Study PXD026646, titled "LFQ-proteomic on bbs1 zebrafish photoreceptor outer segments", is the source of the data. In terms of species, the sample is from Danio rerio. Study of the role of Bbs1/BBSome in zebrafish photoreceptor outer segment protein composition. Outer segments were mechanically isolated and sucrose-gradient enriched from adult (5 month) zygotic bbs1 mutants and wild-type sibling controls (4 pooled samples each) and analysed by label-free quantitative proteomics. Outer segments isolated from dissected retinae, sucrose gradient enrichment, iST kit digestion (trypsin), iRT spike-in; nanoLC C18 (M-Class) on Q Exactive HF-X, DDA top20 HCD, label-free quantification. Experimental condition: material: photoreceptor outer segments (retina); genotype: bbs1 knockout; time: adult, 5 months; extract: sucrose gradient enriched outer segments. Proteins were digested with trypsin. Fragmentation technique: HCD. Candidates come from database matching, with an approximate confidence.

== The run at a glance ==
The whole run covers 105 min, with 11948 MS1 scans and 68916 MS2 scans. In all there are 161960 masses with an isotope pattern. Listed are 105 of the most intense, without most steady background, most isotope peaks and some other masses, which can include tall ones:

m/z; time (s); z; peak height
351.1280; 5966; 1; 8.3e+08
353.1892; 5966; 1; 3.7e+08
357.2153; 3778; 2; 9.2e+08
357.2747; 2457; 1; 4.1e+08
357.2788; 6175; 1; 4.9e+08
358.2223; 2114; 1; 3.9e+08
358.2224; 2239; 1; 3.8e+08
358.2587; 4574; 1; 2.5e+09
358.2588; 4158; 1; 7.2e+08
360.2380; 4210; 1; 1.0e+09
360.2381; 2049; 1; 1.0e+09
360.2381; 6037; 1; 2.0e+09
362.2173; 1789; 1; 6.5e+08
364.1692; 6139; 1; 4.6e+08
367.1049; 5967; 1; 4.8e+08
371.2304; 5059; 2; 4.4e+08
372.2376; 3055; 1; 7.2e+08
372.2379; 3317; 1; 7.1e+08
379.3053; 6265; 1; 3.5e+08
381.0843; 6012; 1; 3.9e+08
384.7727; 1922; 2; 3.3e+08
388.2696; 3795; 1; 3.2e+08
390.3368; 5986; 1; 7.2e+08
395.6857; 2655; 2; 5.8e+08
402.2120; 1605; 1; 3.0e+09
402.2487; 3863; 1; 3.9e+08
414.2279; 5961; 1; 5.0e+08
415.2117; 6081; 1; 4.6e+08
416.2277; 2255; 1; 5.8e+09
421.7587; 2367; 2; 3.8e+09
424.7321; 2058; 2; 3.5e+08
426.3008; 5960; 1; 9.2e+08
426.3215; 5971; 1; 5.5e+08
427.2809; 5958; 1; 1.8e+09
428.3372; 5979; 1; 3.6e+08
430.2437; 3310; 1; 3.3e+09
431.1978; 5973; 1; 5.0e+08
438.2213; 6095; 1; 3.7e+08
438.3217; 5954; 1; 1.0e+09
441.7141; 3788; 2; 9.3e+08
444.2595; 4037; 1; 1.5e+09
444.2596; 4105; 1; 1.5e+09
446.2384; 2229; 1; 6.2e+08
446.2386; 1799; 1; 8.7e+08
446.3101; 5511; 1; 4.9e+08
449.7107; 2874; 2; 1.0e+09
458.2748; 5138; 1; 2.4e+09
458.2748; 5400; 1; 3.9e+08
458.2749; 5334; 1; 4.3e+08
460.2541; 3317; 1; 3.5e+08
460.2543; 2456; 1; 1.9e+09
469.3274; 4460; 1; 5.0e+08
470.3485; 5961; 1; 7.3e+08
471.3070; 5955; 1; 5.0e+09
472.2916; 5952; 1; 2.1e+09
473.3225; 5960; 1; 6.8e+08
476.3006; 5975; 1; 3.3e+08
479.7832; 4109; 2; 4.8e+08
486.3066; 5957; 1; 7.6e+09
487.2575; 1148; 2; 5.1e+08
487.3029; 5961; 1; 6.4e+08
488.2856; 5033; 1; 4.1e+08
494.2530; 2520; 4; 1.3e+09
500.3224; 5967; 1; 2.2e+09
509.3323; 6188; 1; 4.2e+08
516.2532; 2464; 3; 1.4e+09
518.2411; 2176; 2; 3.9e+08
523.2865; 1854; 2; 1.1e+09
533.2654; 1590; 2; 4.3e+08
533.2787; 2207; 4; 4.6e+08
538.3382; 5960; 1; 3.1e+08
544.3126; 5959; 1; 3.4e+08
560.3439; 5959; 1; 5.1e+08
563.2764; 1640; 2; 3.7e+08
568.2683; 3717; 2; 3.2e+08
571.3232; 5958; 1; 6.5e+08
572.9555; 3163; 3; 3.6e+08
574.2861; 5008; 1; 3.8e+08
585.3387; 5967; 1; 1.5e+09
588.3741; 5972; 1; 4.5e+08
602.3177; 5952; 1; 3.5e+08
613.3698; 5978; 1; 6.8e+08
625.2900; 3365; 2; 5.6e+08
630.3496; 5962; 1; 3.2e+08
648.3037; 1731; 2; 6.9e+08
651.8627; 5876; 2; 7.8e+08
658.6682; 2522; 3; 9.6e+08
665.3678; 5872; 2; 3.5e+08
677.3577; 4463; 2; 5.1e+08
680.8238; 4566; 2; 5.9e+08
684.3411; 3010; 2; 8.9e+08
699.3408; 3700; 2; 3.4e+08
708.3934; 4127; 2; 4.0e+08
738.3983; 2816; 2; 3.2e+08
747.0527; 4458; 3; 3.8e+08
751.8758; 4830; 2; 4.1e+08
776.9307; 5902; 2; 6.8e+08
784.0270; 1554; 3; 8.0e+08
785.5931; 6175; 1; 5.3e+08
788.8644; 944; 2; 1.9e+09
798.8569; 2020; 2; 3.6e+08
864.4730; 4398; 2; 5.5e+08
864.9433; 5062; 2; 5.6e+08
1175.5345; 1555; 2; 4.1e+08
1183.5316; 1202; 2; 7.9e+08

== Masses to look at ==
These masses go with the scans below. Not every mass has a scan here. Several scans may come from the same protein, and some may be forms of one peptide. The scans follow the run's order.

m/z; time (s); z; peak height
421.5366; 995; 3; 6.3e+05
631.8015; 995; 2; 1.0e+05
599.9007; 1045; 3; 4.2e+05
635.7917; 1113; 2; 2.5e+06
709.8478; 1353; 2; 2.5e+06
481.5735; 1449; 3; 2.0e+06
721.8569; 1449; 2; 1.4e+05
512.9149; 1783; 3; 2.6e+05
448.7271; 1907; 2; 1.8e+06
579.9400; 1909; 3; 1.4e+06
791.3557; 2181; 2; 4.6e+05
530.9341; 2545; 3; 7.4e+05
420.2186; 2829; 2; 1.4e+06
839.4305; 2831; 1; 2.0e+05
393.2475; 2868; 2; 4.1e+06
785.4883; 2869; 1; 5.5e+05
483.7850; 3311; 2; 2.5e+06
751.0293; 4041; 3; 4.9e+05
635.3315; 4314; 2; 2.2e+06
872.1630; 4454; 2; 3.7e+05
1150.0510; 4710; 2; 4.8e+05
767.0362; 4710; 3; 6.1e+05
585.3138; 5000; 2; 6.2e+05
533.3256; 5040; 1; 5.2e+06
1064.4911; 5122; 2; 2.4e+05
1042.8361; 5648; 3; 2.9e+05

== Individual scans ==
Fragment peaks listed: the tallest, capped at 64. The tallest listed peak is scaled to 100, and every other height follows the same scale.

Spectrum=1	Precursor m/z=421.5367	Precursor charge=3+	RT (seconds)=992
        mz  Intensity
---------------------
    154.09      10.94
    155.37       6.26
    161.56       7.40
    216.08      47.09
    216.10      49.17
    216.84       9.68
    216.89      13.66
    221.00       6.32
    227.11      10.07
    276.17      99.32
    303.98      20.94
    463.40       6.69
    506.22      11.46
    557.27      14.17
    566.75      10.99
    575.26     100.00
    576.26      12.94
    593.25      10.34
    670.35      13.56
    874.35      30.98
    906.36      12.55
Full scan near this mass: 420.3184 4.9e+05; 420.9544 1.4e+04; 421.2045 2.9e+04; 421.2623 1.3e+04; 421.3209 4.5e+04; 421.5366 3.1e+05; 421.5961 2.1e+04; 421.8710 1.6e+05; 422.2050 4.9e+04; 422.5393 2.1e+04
Ions assigned:
y2	276.17
y4	506.22
y5	593.25
y8	906.36
y10(2+)	575.26
b6	670.35
y10-17(2+)	566.75
Peptide call: ISRPTDSDDTR
ID confidence: confident

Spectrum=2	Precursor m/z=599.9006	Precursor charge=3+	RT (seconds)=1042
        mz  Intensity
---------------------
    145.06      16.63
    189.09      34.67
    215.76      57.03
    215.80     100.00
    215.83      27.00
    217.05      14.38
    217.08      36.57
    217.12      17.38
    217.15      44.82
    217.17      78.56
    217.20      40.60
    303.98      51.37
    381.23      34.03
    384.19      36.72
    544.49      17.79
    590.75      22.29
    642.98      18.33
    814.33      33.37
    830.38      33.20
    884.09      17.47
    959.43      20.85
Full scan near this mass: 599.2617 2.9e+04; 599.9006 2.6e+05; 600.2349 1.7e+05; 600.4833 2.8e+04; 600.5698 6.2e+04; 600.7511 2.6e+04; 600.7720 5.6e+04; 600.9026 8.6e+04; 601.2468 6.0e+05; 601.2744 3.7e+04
Ions assigned:
y3	381.23
y7	830.38
y8	959.43
b2	217.08
a2	189.09
Peptide call: TDSDGM(ox)DTEGYNDPHK
ID confidence: fairly confident

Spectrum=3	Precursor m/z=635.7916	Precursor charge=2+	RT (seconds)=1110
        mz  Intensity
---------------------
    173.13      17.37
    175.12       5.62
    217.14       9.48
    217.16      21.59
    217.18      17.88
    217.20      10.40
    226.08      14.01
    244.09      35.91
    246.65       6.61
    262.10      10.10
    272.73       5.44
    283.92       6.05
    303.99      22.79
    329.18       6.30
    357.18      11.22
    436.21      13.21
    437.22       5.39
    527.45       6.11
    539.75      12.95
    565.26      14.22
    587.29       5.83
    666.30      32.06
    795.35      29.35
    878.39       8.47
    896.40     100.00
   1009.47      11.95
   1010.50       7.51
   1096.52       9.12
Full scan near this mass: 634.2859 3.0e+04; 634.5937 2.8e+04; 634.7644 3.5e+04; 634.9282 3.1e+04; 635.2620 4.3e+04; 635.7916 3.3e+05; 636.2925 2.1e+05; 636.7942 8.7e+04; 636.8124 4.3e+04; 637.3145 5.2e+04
Ions assigned:
y1	175.12
y4	436.21
y5	565.26
y6	666.30
y7	795.35
y8	896.40
y9	1009.47
y10	1096.52
b3	262.10
y8-18	878.39
y10-18(2+)	539.75
b3-18	244.09
b4-18	357.18
Peptide call: SSSITETESSSR
ID confidence: confident

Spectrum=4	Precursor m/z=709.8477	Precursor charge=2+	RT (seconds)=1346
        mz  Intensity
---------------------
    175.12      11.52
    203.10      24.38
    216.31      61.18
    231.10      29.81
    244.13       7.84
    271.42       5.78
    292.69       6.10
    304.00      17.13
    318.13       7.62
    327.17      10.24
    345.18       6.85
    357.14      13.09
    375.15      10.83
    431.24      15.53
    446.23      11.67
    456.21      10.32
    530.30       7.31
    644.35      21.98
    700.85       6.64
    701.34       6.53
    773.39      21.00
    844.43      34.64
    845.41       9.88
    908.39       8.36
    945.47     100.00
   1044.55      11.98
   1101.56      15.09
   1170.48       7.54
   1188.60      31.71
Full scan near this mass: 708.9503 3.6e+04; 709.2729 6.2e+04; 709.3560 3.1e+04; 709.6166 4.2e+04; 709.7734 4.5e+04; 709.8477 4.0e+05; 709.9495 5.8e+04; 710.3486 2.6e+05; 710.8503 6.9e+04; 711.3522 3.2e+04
Ions assigned:
y1	175.12
y3	431.24
y4	530.30
y5	644.35
y6	773.39
y7	844.43
y8	945.47
y9	1044.55
y10	1101.56
y11	1188.60
b2	231.10
b3	318.13
b4	375.15
b4-18	357.14
b5-18	456.21
a2	203.10
p-18(2+)	700.85
p-17(2+)	701.34
internal SGV	244.13
internal SGVT	345.18
Peptide call: TESGVTAENVQQR
ID confidence: confident

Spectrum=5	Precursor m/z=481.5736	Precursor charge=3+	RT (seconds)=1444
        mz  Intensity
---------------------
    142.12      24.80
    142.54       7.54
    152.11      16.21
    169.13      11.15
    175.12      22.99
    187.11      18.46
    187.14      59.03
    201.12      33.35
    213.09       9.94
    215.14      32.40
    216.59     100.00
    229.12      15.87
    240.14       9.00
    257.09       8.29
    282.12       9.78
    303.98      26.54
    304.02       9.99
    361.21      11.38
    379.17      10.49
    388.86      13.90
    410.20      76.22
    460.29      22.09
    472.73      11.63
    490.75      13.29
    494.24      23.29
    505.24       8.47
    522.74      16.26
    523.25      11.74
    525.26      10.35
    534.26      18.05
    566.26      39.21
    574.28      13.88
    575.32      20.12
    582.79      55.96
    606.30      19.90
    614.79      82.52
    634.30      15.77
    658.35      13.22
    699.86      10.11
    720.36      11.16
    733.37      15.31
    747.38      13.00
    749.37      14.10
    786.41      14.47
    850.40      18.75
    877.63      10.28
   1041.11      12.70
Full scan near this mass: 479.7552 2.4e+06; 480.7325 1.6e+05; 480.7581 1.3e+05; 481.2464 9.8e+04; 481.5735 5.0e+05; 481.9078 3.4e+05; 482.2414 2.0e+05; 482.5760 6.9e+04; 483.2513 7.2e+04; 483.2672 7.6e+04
Ions assigned:
y1	175.12
y3	361.21
y4	460.29
y5	575.32
y7	850.40
y8(2+)	494.24
y9(2+)	522.74
y10(2+)	566.26
y11(2+)	614.79
y11(3+)	410.20
b2	215.14
y6-64	658.35
y7-64	786.41
y9-64(2+)	490.75
y10-64(2+)	534.26
y11-64(2+)	582.79
a2	187.14
Peptide call: LTPSGHQM(ox)DVSVR
ID confidence: confident

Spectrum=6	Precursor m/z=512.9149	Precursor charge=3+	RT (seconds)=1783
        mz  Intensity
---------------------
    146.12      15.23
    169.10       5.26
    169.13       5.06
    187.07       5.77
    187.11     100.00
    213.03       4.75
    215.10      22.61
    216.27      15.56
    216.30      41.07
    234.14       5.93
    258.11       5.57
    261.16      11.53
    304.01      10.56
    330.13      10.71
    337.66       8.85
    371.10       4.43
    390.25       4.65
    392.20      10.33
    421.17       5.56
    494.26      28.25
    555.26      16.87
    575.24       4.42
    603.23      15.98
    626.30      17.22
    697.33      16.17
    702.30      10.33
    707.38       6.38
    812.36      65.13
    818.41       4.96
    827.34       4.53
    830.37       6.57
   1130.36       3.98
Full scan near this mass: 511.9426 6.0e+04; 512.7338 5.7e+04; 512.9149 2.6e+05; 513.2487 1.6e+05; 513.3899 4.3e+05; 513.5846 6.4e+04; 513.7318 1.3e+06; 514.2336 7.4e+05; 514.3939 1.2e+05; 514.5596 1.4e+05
Ions assigned:
y2	234.14
y4	494.26
y6	707.38
b5	603.23
b6	702.30
b7	830.37
y7-17	818.41
b7-18	812.36
a5	575.24
Peptide call: DSRDEVQNVPYSK
ID confidence: fairly confident

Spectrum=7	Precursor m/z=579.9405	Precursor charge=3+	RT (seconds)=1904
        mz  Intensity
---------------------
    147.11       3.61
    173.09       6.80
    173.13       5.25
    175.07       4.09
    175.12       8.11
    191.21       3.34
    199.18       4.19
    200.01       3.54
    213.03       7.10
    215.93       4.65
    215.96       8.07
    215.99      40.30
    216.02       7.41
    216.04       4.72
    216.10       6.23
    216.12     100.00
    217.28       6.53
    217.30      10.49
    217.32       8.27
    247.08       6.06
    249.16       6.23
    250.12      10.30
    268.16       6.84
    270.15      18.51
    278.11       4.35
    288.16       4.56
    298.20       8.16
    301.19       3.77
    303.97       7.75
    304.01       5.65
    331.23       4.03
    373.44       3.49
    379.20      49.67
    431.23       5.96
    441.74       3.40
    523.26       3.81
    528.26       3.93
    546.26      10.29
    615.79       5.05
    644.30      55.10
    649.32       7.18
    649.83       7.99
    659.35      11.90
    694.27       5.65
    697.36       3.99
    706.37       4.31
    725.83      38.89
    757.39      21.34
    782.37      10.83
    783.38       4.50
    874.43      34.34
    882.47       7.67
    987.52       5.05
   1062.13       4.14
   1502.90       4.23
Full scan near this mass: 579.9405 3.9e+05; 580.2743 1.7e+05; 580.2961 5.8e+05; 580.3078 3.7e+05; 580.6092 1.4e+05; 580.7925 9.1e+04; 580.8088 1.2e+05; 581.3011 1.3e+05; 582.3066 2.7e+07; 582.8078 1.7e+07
Ions assigned:
y1	175.12
y6	757.39
y6(2+)	379.20
y11(2+)	615.79
y12(2+)	644.30
y13(2+)	725.83
y14(2+)	782.37
b2	175.07
b3	288.16
b3-18	270.15
internal YGG	278.11
Peptide call: SSLYGGATEDPEEARR
ID confidence: fairly confident

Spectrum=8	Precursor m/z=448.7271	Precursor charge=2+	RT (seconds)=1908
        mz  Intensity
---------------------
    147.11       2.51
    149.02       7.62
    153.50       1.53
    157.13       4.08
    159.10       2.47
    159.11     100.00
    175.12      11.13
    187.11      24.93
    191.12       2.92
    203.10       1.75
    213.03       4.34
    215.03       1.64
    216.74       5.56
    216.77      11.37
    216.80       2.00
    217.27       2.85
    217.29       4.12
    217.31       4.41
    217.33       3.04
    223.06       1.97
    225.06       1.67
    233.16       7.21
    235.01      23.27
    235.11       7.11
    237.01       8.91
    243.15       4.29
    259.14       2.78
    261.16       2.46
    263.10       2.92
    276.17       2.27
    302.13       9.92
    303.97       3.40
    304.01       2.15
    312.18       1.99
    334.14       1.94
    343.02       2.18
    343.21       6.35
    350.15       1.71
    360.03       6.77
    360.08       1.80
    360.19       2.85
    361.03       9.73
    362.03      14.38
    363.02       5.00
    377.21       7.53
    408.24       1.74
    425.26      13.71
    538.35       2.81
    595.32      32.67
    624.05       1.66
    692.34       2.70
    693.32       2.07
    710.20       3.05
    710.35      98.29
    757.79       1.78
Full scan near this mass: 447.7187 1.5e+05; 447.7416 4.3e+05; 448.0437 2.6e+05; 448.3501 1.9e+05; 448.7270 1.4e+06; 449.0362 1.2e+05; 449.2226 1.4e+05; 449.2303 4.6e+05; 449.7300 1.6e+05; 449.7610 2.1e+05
Ions assigned:
y1	175.12
y2	276.17
y3	377.21
y5	595.32
y6	710.35
b2	187.11
b3	302.13
y2-17	259.14
y3-17	360.19
y6-18	692.34
y6-17	693.32
a2	159.11
internal TT	203.10
internal DF-28	235.11
internal DF	263.10
internal DFA	334.14
Peptide call: SVDFATTR
ID confidence: leaning

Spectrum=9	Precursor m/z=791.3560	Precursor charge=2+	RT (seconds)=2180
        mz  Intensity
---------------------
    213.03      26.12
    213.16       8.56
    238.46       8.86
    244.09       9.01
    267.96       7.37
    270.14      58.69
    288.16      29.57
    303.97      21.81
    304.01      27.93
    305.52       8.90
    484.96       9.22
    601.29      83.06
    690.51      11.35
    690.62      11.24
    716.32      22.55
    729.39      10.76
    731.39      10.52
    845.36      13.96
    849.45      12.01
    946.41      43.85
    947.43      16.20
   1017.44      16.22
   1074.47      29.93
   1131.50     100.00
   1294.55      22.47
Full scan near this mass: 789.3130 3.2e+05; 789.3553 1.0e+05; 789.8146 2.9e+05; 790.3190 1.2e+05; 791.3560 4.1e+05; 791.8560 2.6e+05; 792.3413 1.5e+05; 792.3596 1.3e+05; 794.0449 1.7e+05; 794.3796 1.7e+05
Ions assigned:
y5	601.29
y6	716.32
y7	845.36
y8	946.41
y9	1017.44
y10	1074.47
y11	1131.50
y12	1294.55
b3	288.16
b3-18	270.14
Peptide call: SSLYGGATEDPEEAR
ID confidence: confident

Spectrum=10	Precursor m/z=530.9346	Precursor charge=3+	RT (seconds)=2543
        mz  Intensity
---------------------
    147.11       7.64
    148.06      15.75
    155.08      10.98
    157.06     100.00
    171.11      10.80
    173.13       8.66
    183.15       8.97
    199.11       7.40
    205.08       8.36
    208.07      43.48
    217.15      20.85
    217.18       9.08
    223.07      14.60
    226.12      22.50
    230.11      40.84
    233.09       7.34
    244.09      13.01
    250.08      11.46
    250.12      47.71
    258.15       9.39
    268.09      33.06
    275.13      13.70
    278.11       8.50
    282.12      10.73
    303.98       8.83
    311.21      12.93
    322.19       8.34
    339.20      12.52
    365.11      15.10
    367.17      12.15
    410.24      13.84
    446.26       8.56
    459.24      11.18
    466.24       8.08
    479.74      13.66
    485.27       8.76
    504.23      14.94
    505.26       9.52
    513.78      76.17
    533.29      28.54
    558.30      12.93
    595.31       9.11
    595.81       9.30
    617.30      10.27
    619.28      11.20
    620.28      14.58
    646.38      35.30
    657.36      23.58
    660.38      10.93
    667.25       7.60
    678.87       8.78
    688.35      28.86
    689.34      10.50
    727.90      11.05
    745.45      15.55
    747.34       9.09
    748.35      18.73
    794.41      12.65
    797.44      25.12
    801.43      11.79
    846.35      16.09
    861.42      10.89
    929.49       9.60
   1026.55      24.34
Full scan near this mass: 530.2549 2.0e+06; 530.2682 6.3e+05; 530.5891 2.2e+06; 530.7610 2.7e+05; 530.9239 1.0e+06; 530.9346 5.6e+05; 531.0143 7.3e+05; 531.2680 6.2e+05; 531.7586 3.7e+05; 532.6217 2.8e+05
Ions assigned:
y1	147.11
y4	446.26
y5	533.29
y6	646.38
y7	745.45
b7	846.35
y2-18	258.15
b2-17	226.12
Peptide call: NKEEDTEVISGLEK
ID confidence: fairly confident

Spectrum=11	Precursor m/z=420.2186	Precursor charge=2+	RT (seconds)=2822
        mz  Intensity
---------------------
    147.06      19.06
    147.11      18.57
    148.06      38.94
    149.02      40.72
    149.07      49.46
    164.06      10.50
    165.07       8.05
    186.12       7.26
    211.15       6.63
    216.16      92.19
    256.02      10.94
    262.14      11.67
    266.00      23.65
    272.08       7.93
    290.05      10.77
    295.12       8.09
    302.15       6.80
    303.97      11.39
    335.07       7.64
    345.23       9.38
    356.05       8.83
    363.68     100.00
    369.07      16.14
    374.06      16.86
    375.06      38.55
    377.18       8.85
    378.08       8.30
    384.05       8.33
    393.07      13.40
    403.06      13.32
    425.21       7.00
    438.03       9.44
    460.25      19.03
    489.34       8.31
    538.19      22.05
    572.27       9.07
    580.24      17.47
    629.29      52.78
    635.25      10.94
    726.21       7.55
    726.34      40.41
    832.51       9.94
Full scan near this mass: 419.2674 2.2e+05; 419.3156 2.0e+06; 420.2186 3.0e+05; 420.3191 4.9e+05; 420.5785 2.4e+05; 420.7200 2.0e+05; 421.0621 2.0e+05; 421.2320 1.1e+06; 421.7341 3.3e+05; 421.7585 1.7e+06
Ions assigned:
y1	147.11
y2	262.14
y3	425.21
y4	572.27
y5	629.29
y6	726.34
y6(2+)	363.68
b2	211.15
internal PGF	302.15
internal PGFYD	580.24
Peptide call: LPGFYDK
ID confidence: confident

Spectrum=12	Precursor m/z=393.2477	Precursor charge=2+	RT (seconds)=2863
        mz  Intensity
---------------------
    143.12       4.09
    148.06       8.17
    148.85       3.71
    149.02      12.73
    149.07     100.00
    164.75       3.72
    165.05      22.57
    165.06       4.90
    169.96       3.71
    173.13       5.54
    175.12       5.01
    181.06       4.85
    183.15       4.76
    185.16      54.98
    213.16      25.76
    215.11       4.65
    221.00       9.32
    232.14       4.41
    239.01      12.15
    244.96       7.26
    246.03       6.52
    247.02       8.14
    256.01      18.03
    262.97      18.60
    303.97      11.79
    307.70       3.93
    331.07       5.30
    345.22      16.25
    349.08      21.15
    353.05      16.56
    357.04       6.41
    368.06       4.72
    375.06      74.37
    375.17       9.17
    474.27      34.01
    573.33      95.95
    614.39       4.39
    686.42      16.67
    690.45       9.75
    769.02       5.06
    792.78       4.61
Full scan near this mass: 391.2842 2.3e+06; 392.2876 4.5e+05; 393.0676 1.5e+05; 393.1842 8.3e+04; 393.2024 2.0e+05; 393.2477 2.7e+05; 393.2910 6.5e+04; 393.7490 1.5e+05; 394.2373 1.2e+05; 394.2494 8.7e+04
Ions assigned:
y1	175.12
y2	232.14
y3	345.22
y4	474.27
y5	573.33
y6	686.42
b2	213.16
y2-17	215.11
a2	185.16
Peptide call: VLVELGR
ID confidence: confident

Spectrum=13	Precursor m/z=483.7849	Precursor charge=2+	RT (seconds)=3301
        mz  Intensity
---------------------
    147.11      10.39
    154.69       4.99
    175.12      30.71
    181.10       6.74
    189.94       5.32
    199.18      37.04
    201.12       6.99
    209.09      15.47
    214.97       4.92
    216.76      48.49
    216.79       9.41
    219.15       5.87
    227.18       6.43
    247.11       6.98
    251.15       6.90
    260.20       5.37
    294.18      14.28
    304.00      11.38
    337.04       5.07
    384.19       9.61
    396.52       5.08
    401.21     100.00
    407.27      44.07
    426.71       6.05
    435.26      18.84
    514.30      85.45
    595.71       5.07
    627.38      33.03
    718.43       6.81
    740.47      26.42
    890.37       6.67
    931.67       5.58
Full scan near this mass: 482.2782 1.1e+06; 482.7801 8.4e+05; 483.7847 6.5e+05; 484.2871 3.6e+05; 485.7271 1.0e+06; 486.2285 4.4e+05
Ions assigned:
y1	175.12
y3	401.21
y4	514.30
y5	627.38
y6	740.47
y3-17	384.19
b2-18	209.09
b4-18	435.26
internal LI-28	199.18
internal LI	227.18
Peptide call: EPLIIPER
ID confidence: confident

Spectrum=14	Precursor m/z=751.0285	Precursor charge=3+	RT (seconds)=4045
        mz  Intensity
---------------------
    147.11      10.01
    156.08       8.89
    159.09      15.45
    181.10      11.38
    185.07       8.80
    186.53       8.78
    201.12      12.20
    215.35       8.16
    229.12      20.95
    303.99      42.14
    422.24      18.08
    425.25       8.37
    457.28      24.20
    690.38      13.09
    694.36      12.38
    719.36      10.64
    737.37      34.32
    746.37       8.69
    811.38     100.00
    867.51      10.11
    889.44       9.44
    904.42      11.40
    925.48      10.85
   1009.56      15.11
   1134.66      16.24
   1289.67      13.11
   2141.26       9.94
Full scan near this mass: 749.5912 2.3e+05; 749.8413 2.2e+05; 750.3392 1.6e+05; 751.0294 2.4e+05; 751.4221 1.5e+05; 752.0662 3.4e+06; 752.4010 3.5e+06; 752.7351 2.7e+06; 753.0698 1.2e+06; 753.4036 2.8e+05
Ions assigned:
y1	147.11
y7	746.37
y15(2+)	811.38
y16(2+)	904.42
b2	229.12
a2	201.12
W immonium	159.09
Peptide call: LDLTWPPTHADEQPGQTSEK at M+1
ID confidence: fairly confident

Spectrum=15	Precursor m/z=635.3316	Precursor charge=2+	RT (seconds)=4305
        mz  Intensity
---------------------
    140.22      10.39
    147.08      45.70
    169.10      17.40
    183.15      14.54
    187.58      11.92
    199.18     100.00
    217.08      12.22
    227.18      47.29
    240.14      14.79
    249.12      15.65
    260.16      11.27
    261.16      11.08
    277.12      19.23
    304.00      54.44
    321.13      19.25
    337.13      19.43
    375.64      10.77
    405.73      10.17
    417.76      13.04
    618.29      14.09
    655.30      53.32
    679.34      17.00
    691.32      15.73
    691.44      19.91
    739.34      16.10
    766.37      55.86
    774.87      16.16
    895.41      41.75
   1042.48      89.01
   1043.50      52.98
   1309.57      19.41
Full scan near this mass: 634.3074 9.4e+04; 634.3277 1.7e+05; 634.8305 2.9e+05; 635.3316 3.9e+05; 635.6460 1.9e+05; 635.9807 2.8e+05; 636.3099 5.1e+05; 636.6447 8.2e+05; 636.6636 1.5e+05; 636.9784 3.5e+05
Ions assigned:
y5	679.34
y6	766.37
y7	895.41
y8	1042.48
b2	227.18
a2	199.18
internal ES	217.08
internal FE-28	249.12
internal LF	261.16
internal FE	277.12
Peptide call: LLFESFQEQK at M+1
ID confidence: fairly confident

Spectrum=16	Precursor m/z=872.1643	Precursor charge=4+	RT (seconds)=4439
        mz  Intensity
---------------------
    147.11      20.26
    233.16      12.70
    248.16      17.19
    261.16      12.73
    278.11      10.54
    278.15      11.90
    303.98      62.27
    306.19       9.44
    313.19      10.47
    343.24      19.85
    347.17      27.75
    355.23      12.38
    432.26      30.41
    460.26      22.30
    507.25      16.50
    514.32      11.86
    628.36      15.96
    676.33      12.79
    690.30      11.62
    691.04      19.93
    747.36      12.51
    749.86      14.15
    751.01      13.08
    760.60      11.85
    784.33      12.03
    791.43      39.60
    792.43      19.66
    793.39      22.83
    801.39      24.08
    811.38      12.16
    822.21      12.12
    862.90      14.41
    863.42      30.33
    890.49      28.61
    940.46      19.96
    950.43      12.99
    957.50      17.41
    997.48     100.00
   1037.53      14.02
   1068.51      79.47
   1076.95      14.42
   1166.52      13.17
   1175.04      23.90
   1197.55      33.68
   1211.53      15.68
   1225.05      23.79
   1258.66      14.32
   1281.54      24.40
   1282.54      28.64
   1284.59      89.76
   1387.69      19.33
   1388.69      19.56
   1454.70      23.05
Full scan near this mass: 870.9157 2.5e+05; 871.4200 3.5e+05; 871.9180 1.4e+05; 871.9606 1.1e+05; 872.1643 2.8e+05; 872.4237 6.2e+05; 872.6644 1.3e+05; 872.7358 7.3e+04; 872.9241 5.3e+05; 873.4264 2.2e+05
Ions assigned:
y1	147.11
y3	343.24
y6	628.36
y7	791.43
y8	890.49
y9	1037.53
b3	278.11
b21(2+)	1076.95
b23(2+)	1175.04
y16-17(2+)	863.42
b23-17(2+)	1166.52
Peptide call: YGGAQYGHGPPPPDYNAHADSPVVM(ox)VYGLDPVK at M+1
ID confidence: fairly confident

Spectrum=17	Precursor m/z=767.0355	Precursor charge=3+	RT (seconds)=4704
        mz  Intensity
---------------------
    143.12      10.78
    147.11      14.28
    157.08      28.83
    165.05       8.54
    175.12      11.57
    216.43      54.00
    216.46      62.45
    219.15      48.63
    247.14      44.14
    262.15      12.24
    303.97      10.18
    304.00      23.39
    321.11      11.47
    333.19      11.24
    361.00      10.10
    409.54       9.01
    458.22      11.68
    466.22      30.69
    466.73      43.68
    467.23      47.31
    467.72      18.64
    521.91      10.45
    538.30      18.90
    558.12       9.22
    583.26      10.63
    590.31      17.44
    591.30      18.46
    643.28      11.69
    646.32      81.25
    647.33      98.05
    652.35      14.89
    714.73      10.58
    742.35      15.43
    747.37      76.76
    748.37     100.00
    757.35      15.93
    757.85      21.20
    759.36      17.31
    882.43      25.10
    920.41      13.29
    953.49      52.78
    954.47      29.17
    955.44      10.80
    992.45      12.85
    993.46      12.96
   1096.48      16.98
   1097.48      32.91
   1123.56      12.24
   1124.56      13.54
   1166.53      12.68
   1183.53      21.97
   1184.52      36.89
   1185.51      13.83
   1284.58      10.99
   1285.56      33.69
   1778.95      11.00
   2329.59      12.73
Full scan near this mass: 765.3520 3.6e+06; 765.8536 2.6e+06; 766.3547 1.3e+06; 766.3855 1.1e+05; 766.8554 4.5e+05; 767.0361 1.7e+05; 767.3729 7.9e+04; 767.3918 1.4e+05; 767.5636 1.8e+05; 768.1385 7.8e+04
Ions assigned:
y1	147.11
y4	538.30
y7	882.43
b7	759.36
y12-18(2+)	646.32
Peptide call: QSTNTQVTEGEGIATENPFFK at M+1
ID confidence: fairly confident

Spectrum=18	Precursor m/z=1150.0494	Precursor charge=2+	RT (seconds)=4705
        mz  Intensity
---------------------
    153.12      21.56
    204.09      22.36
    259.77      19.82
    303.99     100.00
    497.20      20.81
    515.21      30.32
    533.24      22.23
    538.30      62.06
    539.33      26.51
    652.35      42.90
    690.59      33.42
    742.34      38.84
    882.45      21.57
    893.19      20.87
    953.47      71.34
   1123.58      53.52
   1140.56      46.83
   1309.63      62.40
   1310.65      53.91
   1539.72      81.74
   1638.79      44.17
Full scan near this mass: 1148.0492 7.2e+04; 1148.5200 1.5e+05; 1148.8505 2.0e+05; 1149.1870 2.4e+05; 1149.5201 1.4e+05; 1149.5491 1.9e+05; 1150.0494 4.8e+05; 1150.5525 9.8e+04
Ions assigned:
y4	538.30
y5	652.35
y8	953.47
y10	1123.58
y12	1309.63
y14	1539.72
y15	1638.79
b5-17	515.21
b7-17	742.34
p-18(2+)	1140.56
Peptide call: QSTNTQVTEGEGIATENPFFK at M+1
ID confidence: fairly confident

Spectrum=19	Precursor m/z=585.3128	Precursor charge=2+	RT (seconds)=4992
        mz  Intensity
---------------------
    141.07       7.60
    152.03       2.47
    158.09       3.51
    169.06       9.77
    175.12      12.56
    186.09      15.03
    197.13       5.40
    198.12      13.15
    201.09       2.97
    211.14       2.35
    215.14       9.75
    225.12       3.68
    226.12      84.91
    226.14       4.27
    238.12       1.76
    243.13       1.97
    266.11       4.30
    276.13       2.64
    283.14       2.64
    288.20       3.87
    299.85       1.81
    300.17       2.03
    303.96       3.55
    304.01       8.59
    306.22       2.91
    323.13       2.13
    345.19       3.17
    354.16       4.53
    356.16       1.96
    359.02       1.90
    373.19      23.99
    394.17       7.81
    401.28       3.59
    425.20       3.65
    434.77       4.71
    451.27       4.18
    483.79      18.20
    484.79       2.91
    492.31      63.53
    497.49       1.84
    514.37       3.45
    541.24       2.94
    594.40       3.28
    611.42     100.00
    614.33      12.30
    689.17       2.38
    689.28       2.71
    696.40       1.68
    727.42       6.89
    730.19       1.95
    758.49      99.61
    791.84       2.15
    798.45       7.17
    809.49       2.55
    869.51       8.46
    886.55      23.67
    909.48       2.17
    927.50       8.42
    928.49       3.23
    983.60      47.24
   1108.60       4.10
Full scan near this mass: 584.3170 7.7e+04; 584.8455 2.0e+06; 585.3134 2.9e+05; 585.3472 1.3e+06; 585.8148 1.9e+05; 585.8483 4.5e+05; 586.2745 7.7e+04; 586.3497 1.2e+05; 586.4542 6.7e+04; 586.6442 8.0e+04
Ions assigned:
y1	175.12
y2	288.20
y3	451.27
y4	614.33
y5	727.42
y6	798.45
y7	927.50
b2	243.13
y1-17	158.09
y7-18	909.48
b2-18	225.12
b3-18	354.16
b4-18	425.20
a2	215.14
Peptide call: ELEALYYLR
ID confidence: fairly confident

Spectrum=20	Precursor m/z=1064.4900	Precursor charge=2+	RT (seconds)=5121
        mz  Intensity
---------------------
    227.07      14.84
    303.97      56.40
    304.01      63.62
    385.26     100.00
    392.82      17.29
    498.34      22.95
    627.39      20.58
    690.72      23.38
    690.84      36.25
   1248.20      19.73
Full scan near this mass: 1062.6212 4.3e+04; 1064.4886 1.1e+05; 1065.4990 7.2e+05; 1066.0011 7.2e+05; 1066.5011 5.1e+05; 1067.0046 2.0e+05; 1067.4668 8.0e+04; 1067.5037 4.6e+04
Ions assigned:
y3	385.26
y4	498.34
y5	627.39
Peptide call: GLC(cam)DTTDM(ox)TNEFVEIPLR at M+1
ID confidence: tentative

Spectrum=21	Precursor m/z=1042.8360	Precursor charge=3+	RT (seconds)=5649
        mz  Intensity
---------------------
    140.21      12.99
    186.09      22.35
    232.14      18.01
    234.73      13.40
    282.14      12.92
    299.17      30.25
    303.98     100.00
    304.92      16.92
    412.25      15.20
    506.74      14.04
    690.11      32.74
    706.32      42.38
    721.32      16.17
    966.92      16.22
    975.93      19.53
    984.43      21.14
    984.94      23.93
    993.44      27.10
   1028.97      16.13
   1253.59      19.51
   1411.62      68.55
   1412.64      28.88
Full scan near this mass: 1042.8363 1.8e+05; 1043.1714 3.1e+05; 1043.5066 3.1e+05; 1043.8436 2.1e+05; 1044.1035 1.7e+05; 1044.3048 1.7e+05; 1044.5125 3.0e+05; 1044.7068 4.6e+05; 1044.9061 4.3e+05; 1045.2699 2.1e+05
Ions assigned:
y2	232.14
y6	721.32
y9	993.44
y13	1411.62
y13(2+)	706.32
y19(2+)	984.43
b2	186.09
b3	299.17
b4	412.25
y19-17(2+)	975.93
b3-17	282.14
Peptide call: GQIIIIEASSFPTTAGEPTGYNSASWTDGR
ID confidence: fairly confident

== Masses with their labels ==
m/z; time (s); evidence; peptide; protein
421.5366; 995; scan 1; ISRPTDSDDTR; hnrnpl
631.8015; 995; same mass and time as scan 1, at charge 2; ISRPTDSDDTR; hnrnpl
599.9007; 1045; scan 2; TDSDGM(ox)DTEGYNDPHK; hnrnpl
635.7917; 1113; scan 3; SSSITETESSSR; misp3
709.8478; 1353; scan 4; TESGVTAENVQQR; misp3
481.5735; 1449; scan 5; LTPSGHQM(ox)DVSVR; misp3
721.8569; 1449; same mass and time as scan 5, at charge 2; LTPSGHQM(ox)DVSVR; misp3
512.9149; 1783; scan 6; DSRDEVQNVPYSK; misp3
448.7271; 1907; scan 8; SVDFATTR (uncertain); misp3, if the peptide is right
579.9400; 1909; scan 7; SSLYGGATEDPEEARR; misp3
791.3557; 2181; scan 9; SSLYGGATEDPEEAR; misp3
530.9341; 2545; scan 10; NKEEDTEVISGLEK; misp3
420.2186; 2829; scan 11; LPGFYDK; misp3
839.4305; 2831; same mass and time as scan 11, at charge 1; LPGFYDK; misp3
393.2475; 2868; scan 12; VLVELGR; misp3
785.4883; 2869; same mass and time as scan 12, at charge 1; VLVELGR; misp3
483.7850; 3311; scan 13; EPLIIPER; misp3
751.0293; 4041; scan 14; LDLTWPPTHADEQPGQTSEK at M+1; misp3
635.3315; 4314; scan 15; LLFESFQEQK at M+1; misp3
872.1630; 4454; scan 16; YGGAQYGHGPPPPDYNAHADSPVVM(ox)VYGLDPVK at M+1; hnrnpl
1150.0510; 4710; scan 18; QSTNTQVTEGEGIATENPFFK at M+1; misp3
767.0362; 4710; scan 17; QSTNTQVTEGEGIATENPFFK at M+1; misp3
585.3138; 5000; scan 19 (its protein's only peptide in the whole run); ELEALYYLR; lyrm5a (or a close relative) (rests on one peptide)
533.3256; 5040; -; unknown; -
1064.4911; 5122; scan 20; GLC(cam)DTTDM(ox)TNEFVEIPLR at M+1 (uncertain); misp3, if the peptide is right
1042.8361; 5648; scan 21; GQIIIIEASSFPTTAGEPTGYNSASWTDGR; misp3

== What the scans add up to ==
- Scans 1, 2 and 16: 3 peptides of Heterogeneous nuclear ribonucleoprotein L (hnrnpl, Q7ZW09). These scans cover residues 21-36, 118-128 and 308-340 of its 536 residues.
- Scans 3, 4, 5, 6, 7, 9, 10, 11, 12, 13, 14, 15, 17, 18 and 21: 14 peptides of Si:ch211-207j7.2 (misp3, A0ACD6B6X2). These scans cover residues 50-63, 219-243, 250-262, 312-319, 501-514, 525-534, 604-633, 655-675, 705-720, 753-765 and 772-791 of its 817 residues. Scans 8 and 20 may belong here too.